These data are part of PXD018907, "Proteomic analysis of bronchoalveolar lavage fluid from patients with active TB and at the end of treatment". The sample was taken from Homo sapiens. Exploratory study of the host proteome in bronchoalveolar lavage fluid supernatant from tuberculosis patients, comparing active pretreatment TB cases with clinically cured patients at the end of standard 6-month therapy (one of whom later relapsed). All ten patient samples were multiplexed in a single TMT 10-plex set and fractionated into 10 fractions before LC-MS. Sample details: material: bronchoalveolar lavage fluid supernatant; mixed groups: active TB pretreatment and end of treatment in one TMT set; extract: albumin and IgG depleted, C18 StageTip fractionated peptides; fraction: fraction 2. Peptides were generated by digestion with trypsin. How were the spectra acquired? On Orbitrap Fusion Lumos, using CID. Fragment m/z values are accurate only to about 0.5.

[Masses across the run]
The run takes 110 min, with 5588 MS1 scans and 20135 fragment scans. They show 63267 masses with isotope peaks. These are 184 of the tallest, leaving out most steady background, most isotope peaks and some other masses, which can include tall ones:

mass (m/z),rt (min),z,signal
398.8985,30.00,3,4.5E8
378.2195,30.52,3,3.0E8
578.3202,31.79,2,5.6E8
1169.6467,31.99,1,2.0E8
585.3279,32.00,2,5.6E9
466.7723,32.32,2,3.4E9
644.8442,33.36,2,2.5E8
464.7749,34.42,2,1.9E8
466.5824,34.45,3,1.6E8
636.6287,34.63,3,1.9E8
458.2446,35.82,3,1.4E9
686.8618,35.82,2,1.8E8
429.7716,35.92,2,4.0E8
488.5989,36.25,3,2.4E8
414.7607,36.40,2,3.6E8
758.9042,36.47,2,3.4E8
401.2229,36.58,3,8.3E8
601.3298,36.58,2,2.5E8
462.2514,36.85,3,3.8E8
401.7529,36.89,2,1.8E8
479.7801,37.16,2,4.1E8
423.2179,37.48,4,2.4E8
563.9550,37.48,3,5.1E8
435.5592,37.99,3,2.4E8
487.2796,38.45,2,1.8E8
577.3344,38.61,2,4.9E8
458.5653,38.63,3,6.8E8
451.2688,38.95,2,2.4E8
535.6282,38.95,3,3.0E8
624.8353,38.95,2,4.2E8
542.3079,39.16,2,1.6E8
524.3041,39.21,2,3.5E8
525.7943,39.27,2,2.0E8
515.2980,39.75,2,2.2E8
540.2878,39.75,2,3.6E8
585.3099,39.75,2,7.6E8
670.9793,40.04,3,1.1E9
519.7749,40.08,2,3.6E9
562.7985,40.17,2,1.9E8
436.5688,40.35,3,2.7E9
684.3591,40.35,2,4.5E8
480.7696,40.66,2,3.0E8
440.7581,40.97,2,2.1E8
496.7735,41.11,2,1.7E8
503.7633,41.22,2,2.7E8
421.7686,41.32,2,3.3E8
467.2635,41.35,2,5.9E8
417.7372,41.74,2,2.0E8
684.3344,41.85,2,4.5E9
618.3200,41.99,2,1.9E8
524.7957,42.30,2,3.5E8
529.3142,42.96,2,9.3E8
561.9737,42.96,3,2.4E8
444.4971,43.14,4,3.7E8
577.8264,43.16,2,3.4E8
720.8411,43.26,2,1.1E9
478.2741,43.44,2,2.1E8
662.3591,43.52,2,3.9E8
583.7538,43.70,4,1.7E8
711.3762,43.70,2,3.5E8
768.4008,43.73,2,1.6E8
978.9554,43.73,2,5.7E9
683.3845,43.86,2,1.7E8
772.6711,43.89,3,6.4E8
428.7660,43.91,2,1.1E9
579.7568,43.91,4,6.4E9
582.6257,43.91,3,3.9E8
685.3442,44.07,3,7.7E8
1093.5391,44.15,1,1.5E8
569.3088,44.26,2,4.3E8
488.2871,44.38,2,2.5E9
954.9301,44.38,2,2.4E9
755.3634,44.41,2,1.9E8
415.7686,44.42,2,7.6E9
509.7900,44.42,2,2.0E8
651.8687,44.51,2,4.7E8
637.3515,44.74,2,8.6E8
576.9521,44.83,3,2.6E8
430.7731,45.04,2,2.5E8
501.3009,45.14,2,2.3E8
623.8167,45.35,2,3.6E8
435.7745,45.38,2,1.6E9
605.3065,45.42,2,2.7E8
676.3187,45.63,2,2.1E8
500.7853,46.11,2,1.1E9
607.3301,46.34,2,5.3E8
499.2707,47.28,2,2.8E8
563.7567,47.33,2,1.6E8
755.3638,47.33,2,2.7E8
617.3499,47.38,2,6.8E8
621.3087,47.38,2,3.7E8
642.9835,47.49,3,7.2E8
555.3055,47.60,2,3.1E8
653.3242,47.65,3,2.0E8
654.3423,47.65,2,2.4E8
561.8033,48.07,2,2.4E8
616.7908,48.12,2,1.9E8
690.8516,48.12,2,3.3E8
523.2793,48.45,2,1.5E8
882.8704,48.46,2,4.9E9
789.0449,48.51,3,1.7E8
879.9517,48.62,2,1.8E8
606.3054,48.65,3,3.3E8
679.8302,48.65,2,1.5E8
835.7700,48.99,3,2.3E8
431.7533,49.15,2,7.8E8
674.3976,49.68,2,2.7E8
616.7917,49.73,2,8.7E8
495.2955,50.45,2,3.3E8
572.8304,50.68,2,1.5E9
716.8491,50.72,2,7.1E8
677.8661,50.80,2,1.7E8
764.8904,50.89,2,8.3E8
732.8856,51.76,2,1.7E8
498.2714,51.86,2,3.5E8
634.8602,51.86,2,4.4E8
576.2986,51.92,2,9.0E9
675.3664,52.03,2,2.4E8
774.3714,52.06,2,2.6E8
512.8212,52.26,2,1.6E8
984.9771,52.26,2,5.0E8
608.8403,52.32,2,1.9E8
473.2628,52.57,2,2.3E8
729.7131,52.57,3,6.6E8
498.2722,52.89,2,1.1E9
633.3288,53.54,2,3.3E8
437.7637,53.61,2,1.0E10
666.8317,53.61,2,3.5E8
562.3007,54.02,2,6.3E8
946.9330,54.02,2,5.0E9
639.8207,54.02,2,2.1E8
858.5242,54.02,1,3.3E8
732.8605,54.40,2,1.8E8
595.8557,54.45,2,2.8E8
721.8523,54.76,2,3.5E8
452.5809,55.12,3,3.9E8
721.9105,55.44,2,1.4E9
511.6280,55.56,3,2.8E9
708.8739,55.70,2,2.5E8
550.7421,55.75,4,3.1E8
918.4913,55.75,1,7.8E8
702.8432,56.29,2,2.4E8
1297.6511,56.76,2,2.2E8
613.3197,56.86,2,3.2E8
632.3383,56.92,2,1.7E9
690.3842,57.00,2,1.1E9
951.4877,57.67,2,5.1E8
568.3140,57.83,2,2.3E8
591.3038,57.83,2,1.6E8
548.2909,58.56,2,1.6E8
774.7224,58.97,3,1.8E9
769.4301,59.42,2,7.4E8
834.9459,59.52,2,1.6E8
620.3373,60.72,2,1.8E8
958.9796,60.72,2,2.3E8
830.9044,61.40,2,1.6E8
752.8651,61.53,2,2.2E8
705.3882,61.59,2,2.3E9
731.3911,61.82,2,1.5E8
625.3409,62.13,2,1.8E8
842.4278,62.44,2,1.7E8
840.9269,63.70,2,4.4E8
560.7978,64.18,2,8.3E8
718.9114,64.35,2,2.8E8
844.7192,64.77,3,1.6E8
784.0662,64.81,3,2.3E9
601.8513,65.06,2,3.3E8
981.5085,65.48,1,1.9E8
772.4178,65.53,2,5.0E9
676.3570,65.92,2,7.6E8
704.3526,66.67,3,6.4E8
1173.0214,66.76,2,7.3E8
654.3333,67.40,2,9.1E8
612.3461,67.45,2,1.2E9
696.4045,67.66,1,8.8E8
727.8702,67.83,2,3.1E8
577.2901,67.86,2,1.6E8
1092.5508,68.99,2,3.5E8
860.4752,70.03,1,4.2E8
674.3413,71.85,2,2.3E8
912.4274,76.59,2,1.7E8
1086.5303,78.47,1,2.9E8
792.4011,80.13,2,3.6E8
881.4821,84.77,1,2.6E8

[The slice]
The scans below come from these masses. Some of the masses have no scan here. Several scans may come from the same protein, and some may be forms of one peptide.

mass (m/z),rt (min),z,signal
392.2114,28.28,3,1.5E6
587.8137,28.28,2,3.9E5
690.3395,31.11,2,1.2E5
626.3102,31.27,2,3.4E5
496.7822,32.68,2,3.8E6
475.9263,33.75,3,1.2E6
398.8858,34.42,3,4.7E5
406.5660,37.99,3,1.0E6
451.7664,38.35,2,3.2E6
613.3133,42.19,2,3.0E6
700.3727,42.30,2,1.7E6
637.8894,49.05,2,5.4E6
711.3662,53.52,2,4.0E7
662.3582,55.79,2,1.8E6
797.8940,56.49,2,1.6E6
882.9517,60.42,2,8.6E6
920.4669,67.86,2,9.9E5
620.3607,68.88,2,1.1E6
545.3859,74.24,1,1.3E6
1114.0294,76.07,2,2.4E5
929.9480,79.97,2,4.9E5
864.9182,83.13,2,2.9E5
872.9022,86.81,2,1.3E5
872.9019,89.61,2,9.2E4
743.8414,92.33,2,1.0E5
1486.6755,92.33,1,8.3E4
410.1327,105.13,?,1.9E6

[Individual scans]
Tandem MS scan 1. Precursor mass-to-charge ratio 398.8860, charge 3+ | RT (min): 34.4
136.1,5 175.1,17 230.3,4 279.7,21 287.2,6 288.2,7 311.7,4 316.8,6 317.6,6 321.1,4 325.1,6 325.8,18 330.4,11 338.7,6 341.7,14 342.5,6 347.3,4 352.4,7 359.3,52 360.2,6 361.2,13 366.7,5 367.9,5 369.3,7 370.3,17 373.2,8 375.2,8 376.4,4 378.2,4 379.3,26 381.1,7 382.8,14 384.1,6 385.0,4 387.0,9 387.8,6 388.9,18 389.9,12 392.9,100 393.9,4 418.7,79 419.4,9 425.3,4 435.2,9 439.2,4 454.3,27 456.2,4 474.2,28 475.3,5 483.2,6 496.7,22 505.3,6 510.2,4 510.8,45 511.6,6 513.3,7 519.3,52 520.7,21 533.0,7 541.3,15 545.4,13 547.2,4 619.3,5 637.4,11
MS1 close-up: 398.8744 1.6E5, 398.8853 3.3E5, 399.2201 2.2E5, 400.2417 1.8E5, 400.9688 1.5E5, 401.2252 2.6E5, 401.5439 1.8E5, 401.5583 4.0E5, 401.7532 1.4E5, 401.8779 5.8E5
Candidates, best first:
- (tmt)-GDRYDALR, 0.99
Source protein: Ubiquitin-like modifier-activating enzyme 6 (UBA6, A0AVT1)
Explained peaks:
p-18^3 392.9
b5^2 418.7
y3 359.3
b7^2 510.8
y4 474.2
b6^2 454.3
b3^2 279.7
y1 175.1
b3-17 541.3
b4^2 361.2
y5 637.4
y2 288.2
b1 287.2
y3 isotope 360.2
Imm-Y 136.1
y4 isotope 475.3

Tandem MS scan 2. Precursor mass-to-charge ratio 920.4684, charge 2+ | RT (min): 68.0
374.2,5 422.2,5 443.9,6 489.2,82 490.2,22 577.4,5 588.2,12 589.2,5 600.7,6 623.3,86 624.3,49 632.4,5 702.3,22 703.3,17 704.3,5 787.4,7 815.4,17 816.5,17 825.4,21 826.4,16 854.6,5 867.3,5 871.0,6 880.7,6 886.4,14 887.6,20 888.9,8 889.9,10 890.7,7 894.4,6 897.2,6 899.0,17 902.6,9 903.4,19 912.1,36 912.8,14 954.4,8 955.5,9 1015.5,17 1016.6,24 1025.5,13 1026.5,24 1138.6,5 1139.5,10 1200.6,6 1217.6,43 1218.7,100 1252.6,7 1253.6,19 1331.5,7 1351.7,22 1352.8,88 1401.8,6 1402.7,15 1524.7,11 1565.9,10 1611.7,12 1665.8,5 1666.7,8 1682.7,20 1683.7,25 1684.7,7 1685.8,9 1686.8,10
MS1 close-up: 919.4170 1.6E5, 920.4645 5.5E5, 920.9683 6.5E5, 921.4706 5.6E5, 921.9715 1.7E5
Candidates, best first:
- (tmt)-SGDVNLAESDLAYTR, 0.99
Source protein: Spermine synthase (SMS, P52788)
Explained peaks:
y5 623.3
b3 489.2
b10 1217.6
b5 702.3
y12 1351.7
b3 isotope 490.2
y7 825.4
b6 815.4
b8 1015.5
b7 886.4
y9 1025.5
b4 588.2
y8 954.4
y11 1252.6
a6 787.4
b10-17 1200.6
b12 1401.8
b14 1665.8
b2 374.2
b4 isotope 589.2
y3-17 422.2
y10 1138.6

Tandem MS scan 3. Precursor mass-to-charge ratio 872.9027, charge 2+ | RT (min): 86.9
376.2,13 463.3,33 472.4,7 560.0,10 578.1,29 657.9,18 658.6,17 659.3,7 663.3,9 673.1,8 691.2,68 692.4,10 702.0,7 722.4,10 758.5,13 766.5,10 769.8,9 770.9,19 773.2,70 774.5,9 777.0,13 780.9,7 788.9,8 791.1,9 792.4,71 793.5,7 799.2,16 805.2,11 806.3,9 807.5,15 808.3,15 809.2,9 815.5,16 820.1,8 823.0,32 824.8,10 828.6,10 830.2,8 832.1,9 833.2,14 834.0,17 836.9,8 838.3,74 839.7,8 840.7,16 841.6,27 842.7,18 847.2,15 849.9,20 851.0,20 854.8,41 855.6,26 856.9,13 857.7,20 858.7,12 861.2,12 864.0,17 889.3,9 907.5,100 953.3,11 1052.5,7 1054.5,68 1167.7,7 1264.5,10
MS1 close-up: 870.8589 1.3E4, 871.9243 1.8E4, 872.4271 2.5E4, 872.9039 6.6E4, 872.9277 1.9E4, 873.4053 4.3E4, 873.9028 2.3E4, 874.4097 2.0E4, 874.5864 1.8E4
Candidates, best first:
- (ac)-SGDEM(ox)IFDPTMSK(tmt), 0.99
Source protein: Eukaryotic translation initiation factor 2 subunit 2 (EIF2S2, P20042)
Explained peaks:
y6 907.5
b7 838.3
y5 792.4
b6 691.2
y7 1054.5
y2 463.3
b5 578.1
y9^2 657.9
p-18^2 864.0
y1 376.2
b8 953.3
y10^2 722.4
b11-18 1264.5
y8 1167.7
y5 isotope 793.5

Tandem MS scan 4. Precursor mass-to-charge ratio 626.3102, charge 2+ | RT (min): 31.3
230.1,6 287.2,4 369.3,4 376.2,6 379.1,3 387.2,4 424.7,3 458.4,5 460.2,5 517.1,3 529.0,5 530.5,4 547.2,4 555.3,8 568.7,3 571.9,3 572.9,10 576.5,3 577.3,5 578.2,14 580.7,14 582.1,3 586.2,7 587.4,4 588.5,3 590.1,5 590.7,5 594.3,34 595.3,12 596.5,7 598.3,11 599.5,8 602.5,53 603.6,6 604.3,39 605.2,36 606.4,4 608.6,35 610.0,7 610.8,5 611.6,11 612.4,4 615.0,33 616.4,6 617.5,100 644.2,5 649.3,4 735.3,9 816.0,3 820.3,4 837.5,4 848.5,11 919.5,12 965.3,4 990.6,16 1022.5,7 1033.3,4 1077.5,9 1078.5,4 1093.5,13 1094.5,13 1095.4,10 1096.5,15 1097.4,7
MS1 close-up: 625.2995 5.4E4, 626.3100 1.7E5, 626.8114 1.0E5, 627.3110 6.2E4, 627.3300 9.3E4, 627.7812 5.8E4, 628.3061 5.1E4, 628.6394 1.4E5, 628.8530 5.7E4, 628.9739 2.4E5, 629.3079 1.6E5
Candidates, best first:
- (tmt)-GQC(cam)C(cam)IAASR, 0.90
Source protein: Aldehyde dehydrogenase 1A1 (ALDH1A1, P00352)
Explained peaks:
p-18^2 617.5
b7 990.6
b6 919.5
b5 848.5
b4 735.3
b8 1077.5
b8 isotope 1078.5
b1 287.2
y7 837.5
a3 547.2

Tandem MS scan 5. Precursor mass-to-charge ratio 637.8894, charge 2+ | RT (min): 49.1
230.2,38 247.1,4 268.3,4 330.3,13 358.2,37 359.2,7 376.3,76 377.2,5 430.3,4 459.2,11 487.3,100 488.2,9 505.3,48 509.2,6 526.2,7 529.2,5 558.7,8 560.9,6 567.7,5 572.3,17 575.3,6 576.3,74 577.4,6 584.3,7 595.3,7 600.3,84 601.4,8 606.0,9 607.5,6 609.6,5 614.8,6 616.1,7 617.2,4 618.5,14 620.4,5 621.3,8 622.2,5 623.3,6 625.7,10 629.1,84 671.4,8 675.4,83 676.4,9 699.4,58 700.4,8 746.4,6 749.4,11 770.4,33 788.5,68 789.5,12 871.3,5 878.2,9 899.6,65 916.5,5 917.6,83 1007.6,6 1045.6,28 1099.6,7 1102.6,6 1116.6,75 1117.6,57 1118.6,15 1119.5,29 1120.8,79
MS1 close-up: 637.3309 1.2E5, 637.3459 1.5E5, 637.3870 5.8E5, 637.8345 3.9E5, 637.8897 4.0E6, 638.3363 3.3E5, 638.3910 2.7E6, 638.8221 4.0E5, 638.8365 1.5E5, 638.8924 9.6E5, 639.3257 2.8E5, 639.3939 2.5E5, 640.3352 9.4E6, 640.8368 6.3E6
Candidates, best first:
- (tmt)-QEIVAEK(tmt), 0.99
Source protein: Coronin-1C (CORO1C, Q9ULV4)
Explained peaks:
b2 487.3
p-18^2 629.1
b3 600.3
y4 675.4
y6 917.6
y1 376.3
y3 576.3
y5 788.5
b4 699.4
y2 505.3
b1 358.2
b5 770.4
a3 572.3
a1 330.3
y5 isotope 789.5
a2 459.2
y4 isotope 676.4
b2 isotope 488.2
b4 isotope 700.4
b3 isotope 601.4
a4 671.4
y3 isotope 577.4
y1 isotope 377.2

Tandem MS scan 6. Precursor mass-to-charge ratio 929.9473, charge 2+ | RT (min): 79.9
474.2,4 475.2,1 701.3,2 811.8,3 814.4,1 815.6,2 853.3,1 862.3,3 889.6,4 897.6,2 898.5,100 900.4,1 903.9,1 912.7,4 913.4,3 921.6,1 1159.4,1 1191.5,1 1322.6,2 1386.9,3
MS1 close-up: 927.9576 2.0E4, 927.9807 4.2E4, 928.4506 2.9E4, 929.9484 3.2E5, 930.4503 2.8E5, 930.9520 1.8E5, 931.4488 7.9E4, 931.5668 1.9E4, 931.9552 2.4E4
Candidates, best first:
- (tmt)-EDAGVIC(cam)SEFM(ox)SLR, 0.60
Source protein: Scavenger receptor cysteine-rich type 1 protein M130 (CD163, Q86VB7), if the peptide is right
Explained peaks:
b2 474.2
b5 701.3
b6 814.4
b2 isotope 475.2

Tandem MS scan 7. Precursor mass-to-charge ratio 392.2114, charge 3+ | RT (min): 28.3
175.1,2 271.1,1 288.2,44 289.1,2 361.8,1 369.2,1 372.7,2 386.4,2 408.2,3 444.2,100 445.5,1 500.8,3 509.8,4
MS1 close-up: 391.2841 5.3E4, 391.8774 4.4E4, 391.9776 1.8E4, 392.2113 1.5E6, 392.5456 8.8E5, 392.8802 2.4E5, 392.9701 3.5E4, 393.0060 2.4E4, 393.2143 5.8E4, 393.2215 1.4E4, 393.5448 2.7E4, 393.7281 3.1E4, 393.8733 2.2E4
Candidates, best first:
- (tmt)-RPC(cam)EDLR, 0.98
Source protein: Phosphoinositide-3-kinase-interacting protein 1 (PIK3IP1, Q96FE7)
Explained peaks:
b5^2 444.2
y2 288.2
b6^2 500.8

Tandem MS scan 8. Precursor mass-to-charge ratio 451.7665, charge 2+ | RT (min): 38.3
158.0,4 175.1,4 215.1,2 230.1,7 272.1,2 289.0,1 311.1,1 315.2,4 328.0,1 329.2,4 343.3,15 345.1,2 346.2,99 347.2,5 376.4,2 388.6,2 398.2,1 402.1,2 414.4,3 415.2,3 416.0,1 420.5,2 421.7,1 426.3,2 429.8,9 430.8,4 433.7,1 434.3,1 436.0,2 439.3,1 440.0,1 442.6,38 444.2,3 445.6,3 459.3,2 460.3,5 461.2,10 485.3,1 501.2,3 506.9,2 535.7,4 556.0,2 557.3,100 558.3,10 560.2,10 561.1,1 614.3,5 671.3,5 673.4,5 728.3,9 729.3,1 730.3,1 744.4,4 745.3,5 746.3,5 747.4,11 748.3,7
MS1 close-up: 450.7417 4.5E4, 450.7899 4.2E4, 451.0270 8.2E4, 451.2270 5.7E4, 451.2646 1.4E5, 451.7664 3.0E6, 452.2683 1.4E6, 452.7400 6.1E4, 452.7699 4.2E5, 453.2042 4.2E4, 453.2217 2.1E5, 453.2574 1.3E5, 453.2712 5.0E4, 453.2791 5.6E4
Candidates, best first:
- (tmt)-LVN(deam)GGGR, 0.99
Source protein: Scavenger receptor cysteine-rich type 1 protein M130 (CD163, Q86VB7)
Explained peaks:
b3 557.3
y4 346.2
p-18^2 442.6
b1 343.3
b3 isotope 558.3
y5 461.2
y6 560.2
b6 728.3
b5 671.3
b4 614.3
y4-17 329.2
a1 315.2
y1-17 158.0
y1 175.1
y5-17 444.2
a2 414.4
b6 isotope 729.3
y6 isotope 561.1

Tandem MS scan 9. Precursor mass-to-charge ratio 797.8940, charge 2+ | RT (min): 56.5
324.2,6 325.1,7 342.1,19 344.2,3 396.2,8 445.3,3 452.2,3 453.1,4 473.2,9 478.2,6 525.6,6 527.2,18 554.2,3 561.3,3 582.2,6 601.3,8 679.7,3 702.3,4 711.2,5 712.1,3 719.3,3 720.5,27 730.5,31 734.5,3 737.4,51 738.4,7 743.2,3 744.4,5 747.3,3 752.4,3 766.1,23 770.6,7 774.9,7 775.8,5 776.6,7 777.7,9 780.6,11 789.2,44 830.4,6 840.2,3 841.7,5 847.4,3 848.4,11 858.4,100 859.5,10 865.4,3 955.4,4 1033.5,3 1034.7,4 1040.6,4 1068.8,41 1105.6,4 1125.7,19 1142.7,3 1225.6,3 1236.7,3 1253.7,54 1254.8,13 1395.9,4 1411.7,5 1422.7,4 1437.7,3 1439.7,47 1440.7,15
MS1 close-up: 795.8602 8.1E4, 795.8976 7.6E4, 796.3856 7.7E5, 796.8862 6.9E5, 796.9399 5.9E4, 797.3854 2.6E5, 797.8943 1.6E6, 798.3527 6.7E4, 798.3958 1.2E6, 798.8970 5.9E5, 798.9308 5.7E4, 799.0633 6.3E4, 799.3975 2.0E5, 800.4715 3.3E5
Candidates, best first:
- (tmt)-NEQEQPLGQWH, 0.99
Source protein: Sulfhydryl oxidase 1 (QSOX1, O00391)
Explained peaks:
b5 858.4
b9 1253.7
y6 737.4
b10 1439.7
p-18^2 789.2
b4 730.5
b8 1125.7
y2 342.1
y4 527.2
b10 isotope 1440.7
b9 isotope 1254.8
y7-17 848.4
b5 isotope 859.5
b2 473.2
b3 601.3
y6 isotope 738.4
y2-17 325.1
a5 830.4
y2-18 324.2
a10 1411.7
y3-17 453.1
b10-17 1422.7
a4 702.3
a7 1040.6
b6 955.4
y3-18 452.2
b9-17 1236.7
b1 344.2
a9 1225.6
y7-18 847.4
a2 445.3
y7 865.4

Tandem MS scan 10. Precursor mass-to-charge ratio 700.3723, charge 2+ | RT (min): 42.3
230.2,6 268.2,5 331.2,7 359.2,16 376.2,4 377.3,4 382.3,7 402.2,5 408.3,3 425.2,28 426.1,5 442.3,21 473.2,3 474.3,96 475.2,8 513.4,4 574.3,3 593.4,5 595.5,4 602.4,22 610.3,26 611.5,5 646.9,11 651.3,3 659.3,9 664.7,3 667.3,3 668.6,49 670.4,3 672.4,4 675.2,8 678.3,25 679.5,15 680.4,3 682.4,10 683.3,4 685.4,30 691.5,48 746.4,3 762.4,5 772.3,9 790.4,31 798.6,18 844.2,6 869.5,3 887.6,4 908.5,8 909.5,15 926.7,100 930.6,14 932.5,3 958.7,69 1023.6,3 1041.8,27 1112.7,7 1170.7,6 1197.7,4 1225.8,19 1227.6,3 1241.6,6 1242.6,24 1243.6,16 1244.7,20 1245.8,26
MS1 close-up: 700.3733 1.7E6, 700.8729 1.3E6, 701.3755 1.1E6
Candidates, best first:
- (tmt)-EDQTSPAPGLR, 0.99
Source protein: Phosphoinositide-3-kinase-interacting protein 1 (PIK3IP1, Q96FE7)
Explained peaks:
y9 926.7
b2 474.3
b7 958.7
p-18^2 691.5
b5 790.4
b4-18 685.4
y4-17 425.2
y10 1041.8
y6 610.3
b3 602.4
y4 442.3
b10 1225.8
y8 798.6
b1 359.2
y9-17 909.5
a7 930.6
b5-18 772.3
b2 isotope 475.2
a4 675.2
y9-18 908.5
b9 1112.7
a1 331.2
y6 isotope 611.5
y4-17 isotope 426.1
a5 762.4
y6-17 593.4
b6 887.6
y5 513.4
a10 1197.7
y10-18 1023.6
b6-18 869.5
a3 574.3

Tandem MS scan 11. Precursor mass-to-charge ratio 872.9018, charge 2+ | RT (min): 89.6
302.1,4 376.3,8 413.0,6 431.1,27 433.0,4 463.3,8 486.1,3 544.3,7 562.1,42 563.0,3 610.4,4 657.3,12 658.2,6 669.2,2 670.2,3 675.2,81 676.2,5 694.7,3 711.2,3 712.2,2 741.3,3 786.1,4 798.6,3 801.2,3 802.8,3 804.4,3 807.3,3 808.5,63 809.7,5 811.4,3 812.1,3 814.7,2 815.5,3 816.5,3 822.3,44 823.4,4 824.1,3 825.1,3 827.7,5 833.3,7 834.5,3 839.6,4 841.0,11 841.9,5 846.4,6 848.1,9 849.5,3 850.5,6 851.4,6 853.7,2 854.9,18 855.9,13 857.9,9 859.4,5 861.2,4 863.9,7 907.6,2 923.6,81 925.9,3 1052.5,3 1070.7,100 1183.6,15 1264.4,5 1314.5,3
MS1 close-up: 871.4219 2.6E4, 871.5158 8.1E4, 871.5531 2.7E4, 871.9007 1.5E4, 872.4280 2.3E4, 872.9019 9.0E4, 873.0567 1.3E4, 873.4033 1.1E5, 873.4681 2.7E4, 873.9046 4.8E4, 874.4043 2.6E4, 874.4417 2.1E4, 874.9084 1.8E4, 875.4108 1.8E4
Candidates, best first:
- (ac)-SGDEMIFDPTM(ox)SK(tmt), 0.99
Source protein: Eukaryotic translation initiation factor 2 subunit 2 (EIF2S2, P20042)
Explained peaks:
y7 1070.7
y6 923.6
b6 675.2
y5 or y12^2 808.5
b7 822.3
b5 562.1
b4 431.1
y8 1183.6
b6-18 657.3
y2 463.3
y1 376.3
p-18^2 863.9
b5-18 544.3
b6-18 isotope 658.2
b4-18 413.0
b6 isotope 676.2
y3 610.4
b7 isotope 823.4
b3 302.1
b7-18 804.4
y7-18 1052.5
b5 isotope 563.0

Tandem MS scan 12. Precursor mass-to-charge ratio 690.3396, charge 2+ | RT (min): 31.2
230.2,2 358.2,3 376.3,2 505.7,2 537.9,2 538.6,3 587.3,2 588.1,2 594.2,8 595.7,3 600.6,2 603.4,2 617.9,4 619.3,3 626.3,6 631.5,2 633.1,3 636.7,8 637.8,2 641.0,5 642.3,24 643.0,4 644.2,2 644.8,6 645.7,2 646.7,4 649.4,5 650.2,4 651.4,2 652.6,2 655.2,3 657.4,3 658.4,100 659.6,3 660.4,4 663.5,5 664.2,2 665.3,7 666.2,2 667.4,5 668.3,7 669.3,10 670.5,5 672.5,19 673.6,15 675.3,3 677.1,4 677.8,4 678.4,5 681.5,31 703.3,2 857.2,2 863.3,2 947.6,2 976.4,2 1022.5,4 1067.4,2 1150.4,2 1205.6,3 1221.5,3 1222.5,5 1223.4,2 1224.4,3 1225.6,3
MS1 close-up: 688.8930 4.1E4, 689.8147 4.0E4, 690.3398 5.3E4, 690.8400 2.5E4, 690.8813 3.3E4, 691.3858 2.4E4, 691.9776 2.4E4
Relative to scan 4, this peptide measures about 128.06 Da heavier. Shifted by that mass: scan 4's b4 to 863.3 (b5 here), b5 to 976.4 (b6 here), b8 to 1205.6 (b9 here).
Candidates, best first:
- (tmt)-QGQC(cam)C(cam)IAASR, 0.65
Source protein: Aldehyde dehydrogenase 1A1 (ALDH1A1, P00352), if the peptide is right
Explained peaks:
p-18^2 681.5
y9 1022.5
y6-17 660.4
b9 1205.6
a4 675.3
b1 358.2
b4 703.3
b5 863.3
b6 976.4

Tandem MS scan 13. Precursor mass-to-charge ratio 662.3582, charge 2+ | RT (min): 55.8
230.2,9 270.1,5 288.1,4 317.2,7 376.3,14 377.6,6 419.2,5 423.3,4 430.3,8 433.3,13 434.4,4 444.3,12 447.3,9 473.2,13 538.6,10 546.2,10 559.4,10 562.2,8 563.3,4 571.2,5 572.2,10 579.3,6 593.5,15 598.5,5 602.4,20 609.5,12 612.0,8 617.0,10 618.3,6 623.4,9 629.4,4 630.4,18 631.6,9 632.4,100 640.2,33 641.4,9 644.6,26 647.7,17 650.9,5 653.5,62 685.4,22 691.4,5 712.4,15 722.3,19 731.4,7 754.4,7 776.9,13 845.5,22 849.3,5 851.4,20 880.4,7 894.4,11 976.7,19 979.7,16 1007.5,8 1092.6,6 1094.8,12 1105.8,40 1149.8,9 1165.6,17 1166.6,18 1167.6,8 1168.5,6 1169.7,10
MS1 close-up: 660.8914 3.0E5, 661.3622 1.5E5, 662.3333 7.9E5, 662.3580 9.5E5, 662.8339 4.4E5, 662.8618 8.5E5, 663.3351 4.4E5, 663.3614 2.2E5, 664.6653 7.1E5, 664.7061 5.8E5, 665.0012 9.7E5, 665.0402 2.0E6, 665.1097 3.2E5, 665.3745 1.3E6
Candidates, best first:
- (tmt)-SLYEEQLGR, 0.99
Source protein: Spermine synthase (SMS, P52788)
Explained peaks:
p-18^2 653.5
b5 851.4
y5 602.4
b4 722.3
b3 593.5
y4 473.2
y7 894.4
b8 1149.8
b2 430.3
y8 1007.5
y6 731.4
b1 317.2
b7 1092.6

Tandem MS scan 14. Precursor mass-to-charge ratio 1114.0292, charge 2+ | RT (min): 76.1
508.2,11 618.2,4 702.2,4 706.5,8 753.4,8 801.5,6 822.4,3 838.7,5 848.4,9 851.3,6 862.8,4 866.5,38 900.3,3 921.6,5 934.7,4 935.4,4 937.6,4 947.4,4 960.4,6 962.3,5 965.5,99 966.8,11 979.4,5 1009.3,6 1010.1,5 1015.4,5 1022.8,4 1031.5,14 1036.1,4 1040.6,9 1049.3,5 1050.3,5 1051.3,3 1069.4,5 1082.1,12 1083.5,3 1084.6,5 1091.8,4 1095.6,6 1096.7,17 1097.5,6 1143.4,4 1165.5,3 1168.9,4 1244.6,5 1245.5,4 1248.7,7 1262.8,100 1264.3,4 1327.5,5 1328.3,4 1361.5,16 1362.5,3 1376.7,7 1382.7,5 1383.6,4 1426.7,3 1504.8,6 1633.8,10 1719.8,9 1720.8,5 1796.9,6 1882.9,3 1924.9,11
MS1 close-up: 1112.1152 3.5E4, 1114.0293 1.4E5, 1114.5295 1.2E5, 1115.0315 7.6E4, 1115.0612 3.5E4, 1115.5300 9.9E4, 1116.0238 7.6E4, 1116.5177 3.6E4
Candidates, best first:
- (tmt)-YDGSTIVPGEQGAEYQHF, 0.99
Source protein: Coactosin-like protein (COTL1, Q14019)
Explained peaks:
y11 1262.8
b7 965.5
b6 866.5
y12 1361.5
b17^2 1031.5
b2 508.2
b16 1924.9
b14 1633.8
y16 1719.8
b6-18 848.4
b5 753.4
b11 1376.7
b10 1248.7
y7 851.3
b15 1796.9
b13 1504.8
y8-17 962.3
y11-18 1244.6
y8 979.4
y16 isotope 1720.8
a7 937.6
b7-18 947.4
y12 isotope 1362.5
y10 1165.5

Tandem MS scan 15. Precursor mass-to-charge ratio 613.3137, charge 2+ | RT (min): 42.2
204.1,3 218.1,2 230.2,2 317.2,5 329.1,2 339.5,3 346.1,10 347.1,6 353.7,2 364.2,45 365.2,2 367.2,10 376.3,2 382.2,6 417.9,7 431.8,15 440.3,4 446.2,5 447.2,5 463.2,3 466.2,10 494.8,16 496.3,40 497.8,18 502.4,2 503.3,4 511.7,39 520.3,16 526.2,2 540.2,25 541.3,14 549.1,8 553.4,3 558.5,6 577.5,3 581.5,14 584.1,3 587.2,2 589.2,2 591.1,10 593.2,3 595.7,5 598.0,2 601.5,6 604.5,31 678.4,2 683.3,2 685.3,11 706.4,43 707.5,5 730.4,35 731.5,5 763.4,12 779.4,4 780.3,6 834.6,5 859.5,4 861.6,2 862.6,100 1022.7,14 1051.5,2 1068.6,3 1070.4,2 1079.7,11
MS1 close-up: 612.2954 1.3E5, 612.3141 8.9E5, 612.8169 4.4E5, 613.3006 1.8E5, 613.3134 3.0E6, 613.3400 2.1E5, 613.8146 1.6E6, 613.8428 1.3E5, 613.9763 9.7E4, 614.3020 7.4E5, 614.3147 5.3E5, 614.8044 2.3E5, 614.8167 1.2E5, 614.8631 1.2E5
Candidates, best first:
- (tmt)-HEPIGVC(cam)GQ, 0.99
Source protein: Aldehyde dehydrogenase 1A1 (ALDH1A1, P00352) (or a close relative)
Explained peaks:
b6 862.6
y3 364.2
b4 706.4
b2 496.3
b7^2 511.7
y7 730.4
p-18^2 604.5
b8^2 540.2
y5 520.3
b6^2 431.8
b7 1022.7
b5 763.4
b8 1079.7
b1 367.2
y3-18 346.1
y4-17 446.2
a6 834.6
y7 isotope 731.5
b4 isotope 707.5
y5-17 503.3
y8 859.5
y4 463.2
y2 204.1
a8 1051.5
y3 isotope 365.2

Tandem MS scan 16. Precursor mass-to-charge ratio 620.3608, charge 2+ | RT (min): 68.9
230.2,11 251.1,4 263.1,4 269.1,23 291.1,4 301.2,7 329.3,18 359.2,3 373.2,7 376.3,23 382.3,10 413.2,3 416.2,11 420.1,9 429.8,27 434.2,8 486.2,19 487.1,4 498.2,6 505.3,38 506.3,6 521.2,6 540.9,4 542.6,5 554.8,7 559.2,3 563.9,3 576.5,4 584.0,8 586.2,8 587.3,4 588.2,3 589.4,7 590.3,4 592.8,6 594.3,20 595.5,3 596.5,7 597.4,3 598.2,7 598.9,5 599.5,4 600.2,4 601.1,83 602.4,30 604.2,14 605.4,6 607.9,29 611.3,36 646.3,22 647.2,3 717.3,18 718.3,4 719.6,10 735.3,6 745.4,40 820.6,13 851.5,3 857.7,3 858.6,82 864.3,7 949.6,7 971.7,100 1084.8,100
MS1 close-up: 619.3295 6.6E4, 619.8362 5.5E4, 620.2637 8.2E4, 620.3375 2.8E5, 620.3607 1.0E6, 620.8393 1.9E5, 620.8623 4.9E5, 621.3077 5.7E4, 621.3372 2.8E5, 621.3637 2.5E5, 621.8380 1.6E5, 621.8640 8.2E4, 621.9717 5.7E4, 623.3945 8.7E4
Candidates, best first:
- (tmt)-EATDVIIIH, 0.99
Source protein: Aminopeptidase N (ANPEP, P15144)
Explained peaks:
b7 971.7
b8 1084.8
b6 858.6
b5 745.4
p-18^2 611.3
y2 269.1
b4 646.3
y5 594.3
y3 382.3
y5-18 576.5
y2-18 251.1
b4 isotope 647.2
b1 359.2

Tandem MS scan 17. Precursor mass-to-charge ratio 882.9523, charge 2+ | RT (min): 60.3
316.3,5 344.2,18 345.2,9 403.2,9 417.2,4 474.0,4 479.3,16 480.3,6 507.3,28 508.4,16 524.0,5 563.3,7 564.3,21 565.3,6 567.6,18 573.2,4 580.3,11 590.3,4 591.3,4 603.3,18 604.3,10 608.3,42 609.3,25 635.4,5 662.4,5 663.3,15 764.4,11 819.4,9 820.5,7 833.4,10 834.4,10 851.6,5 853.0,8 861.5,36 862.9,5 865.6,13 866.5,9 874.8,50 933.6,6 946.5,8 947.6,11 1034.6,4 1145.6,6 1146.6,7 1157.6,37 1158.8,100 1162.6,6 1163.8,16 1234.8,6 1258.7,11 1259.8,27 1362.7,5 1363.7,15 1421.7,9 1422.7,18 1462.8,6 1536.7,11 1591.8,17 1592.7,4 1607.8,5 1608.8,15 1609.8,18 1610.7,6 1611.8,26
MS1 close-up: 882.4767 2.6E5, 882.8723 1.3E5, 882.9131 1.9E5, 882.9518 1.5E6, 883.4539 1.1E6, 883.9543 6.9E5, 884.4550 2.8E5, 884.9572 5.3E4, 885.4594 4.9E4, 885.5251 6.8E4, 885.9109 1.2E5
Candidates, best first:
- (tmt)-NYTPQLSEAEVER, 0.99
Source protein: Neutrophil collagenase (MMP8, P22894)
Explained peaks:
p-17^2 874.8
b3 608.3
y10 1157.6
b2 507.3
b1 344.2
y5 603.3
a2 479.3
y11 1258.7
a3 580.3
b5 833.4
y7 819.4
y12 1421.7
y3 403.2
b6 946.5
b8 1162.6
b8-17 1145.6
a1 316.3
b10 1362.7
b3-17 591.3
b3-18 590.3

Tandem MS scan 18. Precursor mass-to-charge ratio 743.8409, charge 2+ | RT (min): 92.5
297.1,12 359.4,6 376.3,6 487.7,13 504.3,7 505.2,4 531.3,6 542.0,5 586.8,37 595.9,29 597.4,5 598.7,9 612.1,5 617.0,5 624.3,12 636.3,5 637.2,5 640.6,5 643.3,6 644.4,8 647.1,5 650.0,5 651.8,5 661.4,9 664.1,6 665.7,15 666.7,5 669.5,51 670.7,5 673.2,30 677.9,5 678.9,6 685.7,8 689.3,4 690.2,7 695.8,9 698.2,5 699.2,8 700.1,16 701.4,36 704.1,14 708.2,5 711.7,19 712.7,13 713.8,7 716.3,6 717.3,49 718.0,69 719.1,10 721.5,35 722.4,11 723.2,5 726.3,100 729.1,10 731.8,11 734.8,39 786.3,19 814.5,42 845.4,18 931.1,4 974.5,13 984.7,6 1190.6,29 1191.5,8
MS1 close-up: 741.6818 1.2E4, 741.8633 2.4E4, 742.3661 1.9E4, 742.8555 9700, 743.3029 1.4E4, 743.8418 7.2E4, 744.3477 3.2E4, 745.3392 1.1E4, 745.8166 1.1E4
Candidates, best first:
- (tmt)-EDAGVIC(cam)SEFM, 0.99
Source protein: Scavenger receptor cysteine-rich type 1 protein M130 (CD163, Q86VB7)
Explained peaks:
b6 814.5
p-18^2 734.8
b5 701.4
y5 673.2
b9 1190.6
y6 786.3
b7 974.5
y2 297.1
b9 isotope 1191.5

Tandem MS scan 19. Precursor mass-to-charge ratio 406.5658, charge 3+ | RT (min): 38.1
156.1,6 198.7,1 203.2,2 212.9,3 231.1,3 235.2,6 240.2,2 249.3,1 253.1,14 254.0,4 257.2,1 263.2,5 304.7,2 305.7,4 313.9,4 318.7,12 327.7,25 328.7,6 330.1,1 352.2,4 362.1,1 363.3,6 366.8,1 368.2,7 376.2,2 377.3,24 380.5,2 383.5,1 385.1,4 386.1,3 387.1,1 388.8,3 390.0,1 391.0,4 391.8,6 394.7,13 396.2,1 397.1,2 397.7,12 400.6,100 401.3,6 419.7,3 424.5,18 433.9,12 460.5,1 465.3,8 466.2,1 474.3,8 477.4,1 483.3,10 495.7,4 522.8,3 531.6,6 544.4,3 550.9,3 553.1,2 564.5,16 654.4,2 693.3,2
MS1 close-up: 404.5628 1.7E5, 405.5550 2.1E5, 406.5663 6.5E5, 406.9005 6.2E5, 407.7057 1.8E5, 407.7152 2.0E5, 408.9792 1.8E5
Candidates, best first:
- (tmt)-GHTEVIVPH, 0.99
Source protein: Ubiquitin-like modifier-activating enzyme 6 (UBA6, A0AVT1)
Explained peaks:
p-18^3 400.6
b4^2 327.7
b5^2 377.3
y5 564.5
y2 253.1
y7^2 397.7
b6^2 433.9
b4-18^2 318.7
b7^2 483.3
b7-18^2 474.3
y4 465.3
y1 156.1
b3^2 263.2
y3 352.2
b4 654.4
y4 isotope 466.2

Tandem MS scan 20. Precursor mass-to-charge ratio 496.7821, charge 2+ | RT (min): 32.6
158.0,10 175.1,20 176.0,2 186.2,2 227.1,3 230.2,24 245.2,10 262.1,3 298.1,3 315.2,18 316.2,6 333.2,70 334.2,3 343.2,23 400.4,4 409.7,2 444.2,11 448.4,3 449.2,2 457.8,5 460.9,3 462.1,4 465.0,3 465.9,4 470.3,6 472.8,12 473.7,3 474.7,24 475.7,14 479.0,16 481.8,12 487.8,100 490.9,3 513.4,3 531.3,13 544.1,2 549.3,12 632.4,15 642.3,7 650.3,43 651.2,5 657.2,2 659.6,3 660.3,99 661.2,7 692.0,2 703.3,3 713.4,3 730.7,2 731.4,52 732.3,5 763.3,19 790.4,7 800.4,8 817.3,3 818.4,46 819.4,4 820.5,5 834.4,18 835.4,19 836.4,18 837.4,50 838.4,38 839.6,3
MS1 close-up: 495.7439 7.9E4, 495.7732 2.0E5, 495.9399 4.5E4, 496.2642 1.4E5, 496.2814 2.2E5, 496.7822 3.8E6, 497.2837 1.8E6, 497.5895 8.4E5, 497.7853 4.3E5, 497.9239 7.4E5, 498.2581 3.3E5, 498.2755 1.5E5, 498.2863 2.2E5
Candidates, best first:
- (tmt)-LTSEASR, 0.99
Source protein: Scavenger receptor cysteine-rich type 1 protein M130 (CD163, Q86VB7)
Explained peaks:
p-18^2 487.8
b4 660.3
y3 333.2
b5 731.4
b6 818.4
y6 650.3
b1 343.2
y1 175.1
a1 315.2
a4 or y6-18 632.4
b3 531.3
y5 549.3
b2 444.2
y2-17 245.2
y1-17 158.0
b6-18 800.4
b4-18 642.3
b4 isotope 661.2
a6 790.4
b5 isotope 732.3
y6 isotope 651.2
y4 462.1
b6 isotope 819.4
b5-18 713.4
y2 262.1
b3-18 513.4

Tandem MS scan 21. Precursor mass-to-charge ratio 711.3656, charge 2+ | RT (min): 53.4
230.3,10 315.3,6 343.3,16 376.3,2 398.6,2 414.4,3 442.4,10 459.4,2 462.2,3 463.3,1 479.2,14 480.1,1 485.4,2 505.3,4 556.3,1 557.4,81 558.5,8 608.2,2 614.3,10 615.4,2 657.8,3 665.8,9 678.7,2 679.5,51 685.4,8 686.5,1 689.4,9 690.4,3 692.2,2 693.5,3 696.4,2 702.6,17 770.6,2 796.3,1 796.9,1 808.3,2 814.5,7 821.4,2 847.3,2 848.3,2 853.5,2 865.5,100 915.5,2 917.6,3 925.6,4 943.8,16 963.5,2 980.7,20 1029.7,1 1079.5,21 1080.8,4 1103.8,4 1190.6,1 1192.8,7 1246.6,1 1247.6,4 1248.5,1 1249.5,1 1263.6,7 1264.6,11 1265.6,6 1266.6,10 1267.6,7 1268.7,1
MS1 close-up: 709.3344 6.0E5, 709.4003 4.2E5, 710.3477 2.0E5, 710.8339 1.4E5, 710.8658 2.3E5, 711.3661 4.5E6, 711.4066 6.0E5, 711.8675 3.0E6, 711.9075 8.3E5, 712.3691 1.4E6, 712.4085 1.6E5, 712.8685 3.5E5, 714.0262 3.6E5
Candidates, best first:
- (tmt)-LVDGVTEC(cam)SGR, 0.99
Source protein: Scavenger receptor cysteine-rich type 1 protein M130 (CD163, Q86VB7)
Explained peaks:
y8 865.5
b3 557.4
y10 1079.5
p-18^2 702.6
b1 343.3
b7 943.8
y4 479.2
b2 442.4
b4 614.3
a5 685.4
b3 isotope 558.5
b6 814.5
a1 315.3
b8 1103.8
b7-18 925.6
b10 1247.6
y4-17 462.2
a2 414.4
y5 608.2
y8-17 848.3
b4 isotope 615.4
y4 isotope 480.1
y4-17 isotope 463.3
b10 isotope 1248.5

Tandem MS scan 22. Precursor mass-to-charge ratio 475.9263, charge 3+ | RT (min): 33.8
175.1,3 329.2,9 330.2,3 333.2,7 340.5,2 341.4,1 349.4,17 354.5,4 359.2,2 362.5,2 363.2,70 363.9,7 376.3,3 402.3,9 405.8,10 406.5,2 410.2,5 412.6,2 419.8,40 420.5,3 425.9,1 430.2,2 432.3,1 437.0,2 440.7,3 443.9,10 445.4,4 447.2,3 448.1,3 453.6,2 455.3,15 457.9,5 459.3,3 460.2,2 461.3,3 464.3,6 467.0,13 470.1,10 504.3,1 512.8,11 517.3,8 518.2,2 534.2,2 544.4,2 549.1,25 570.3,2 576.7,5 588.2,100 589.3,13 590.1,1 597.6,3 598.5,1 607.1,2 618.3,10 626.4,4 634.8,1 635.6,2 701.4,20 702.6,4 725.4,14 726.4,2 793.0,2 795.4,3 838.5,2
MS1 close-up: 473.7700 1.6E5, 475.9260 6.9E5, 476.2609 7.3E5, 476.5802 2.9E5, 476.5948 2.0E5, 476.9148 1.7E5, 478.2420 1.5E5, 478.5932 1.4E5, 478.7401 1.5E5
Candidates, best first:
- (tmt)-ETQHIADQVR, 0.99
Source protein: Cystatin-B (CSTB, P04080)
Explained peaks:
y5 or b3 588.2
b4^2 363.2
y7^2 or b5^2 419.8
y6 701.4
b6^2 455.3
b4 725.4
b7^2 512.8
p-18^3 470.1
y3 402.3
y4 517.3
b8^2 576.7
b9^2 626.4
y1 175.1
b4 isotope 726.4
y4 isotope 518.2

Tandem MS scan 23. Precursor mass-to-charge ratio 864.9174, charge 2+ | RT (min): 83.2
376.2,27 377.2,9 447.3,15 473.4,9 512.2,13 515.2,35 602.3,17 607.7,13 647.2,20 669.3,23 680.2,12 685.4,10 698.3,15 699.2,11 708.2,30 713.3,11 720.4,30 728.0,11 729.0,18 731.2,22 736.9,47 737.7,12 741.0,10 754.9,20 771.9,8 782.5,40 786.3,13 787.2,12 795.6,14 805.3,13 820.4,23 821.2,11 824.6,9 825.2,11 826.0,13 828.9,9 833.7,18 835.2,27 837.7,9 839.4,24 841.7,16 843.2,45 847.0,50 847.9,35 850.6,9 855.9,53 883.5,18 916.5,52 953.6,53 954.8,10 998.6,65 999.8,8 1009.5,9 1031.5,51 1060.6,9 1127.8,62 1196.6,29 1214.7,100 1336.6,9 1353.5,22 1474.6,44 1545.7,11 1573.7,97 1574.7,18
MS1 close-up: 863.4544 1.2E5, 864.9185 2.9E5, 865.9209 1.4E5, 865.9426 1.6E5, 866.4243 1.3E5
Candidates, best first:
- (tmt)-YFEITDESPYVH, 0.99
Source protein: Coronin-1C (CORO1C, Q9ULV4)
Explained peaks:
b8 1214.7
b11 1573.7
b6 998.6
p-18^2 855.9
b10 1474.6
b4 782.5
y4 515.2
b8-18 1196.6
b3 669.3
y6 731.2
b11 isotope 1574.7
b5 883.5
y5 602.3
a2 512.2
y6-18 713.3
y9 1060.6
y11 1336.6

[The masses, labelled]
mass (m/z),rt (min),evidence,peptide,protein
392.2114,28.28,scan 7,(tmt)-RPC(cam)EDLR,PIK3IP1
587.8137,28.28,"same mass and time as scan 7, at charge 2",(tmt)-RPC(cam)EDLR,PIK3IP1
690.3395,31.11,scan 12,(tmt)-QGQC(cam)C(cam)IAASR (uncertain),"ALDH1A1, if the peptide is right"
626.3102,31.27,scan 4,(tmt)-GQC(cam)C(cam)IAASR,ALDH1A1
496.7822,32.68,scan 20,(tmt)-LTSEASR,CD163
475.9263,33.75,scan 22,(tmt)-ETQHIADQVR,CSTB
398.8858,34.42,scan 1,(tmt)-GDRYDALR,UBA6
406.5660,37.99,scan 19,(tmt)-GHTEVIVPH,UBA6
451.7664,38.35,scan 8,(tmt)-LVN(deam)GGGR,CD163
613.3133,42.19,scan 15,(tmt)-HEPIGVC(cam)GQ,ALDH1A1 (or a close relative)
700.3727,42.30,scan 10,(tmt)-EDQTSPAPGLR,PIK3IP1
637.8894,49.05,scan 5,(tmt)-QEIVAEK(tmt),CORO1C
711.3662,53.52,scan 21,(tmt)-LVDGVTEC(cam)SGR,CD163
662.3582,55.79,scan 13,(tmt)-SLYEEQLGR,SMS
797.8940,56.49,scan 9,(tmt)-NEQEQPLGQWH,QSOX1
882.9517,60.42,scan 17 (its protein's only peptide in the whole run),(tmt)-NYTPQLSEAEVER,MMP8 (rests on one peptide)
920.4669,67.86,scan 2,(tmt)-SGDVNLAESDLAYTR,SMS
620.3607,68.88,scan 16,(tmt)-EATDVIIIH,ANPEP
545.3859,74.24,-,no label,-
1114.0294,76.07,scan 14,(tmt)-YDGSTIVPGEQGAEYQHF,COTL1
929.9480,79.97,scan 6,(tmt)-EDAGVIC(cam)SEFM(ox)SLR (uncertain),"CD163, if the peptide is right"
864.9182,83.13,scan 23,(tmt)-YFEITDESPYVH,CORO1C
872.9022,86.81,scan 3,(ac)-SGDEM(ox)IFDPTMSK(tmt),EIF2S2
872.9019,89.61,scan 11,(ac)-SGDEMIFDPTM(ox)SK(tmt),EIF2S2
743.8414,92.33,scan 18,(tmt)-EDAGVIC(cam)SEFM,CD163
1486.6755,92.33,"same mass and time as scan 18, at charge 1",(tmt)-EDAGVIC(cam)SEFM,CD163
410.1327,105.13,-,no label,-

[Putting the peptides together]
- Scans 1 and 19: 2 peptides of Ubiquitin-like modifier-activating enzyme 6 (UBA6, A0AVT1). These scans cover residues 440-447 and 598-606 of its 1052 residues.
- Scans 2 and 13: 2 peptides of Spermine synthase (SMS, P52788). These scans cover residues 165-179 and 326-334 of its 366 residues.
- Scans 4 and 15: 2 peptides of Aldehyde dehydrogenase 1A1 (ALDH1A1, P00352). These scans cover residues 157-165 and 300-308 of its 501 residues. 1 of the peptides could also come from a close relative. Scan 12 may belong here too.
- Scans 5 and 23: 2 peptides of Coronin-1C (CORO1C, Q9ULV4). These scans cover residues 206-212 and 292-303 of its 474 residues.
- Scans 7 and 10: 2 peptides of Phosphoinositide-3-kinase-interacting protein 1 (PIK3IP1, Q96FE7). These scans cover residues 35-45 and 94-100 of its 263 residues.
- Scans 8, 18, 20 and 21: 4 peptides of Scavenger receptor cysteine-rich type 1 protein M130 (CD163, Q86VB7). These scans cover residues 268-278, 721-727, 812-822 and 826-832 of its 1156 residues. Scan 6 may belong here too.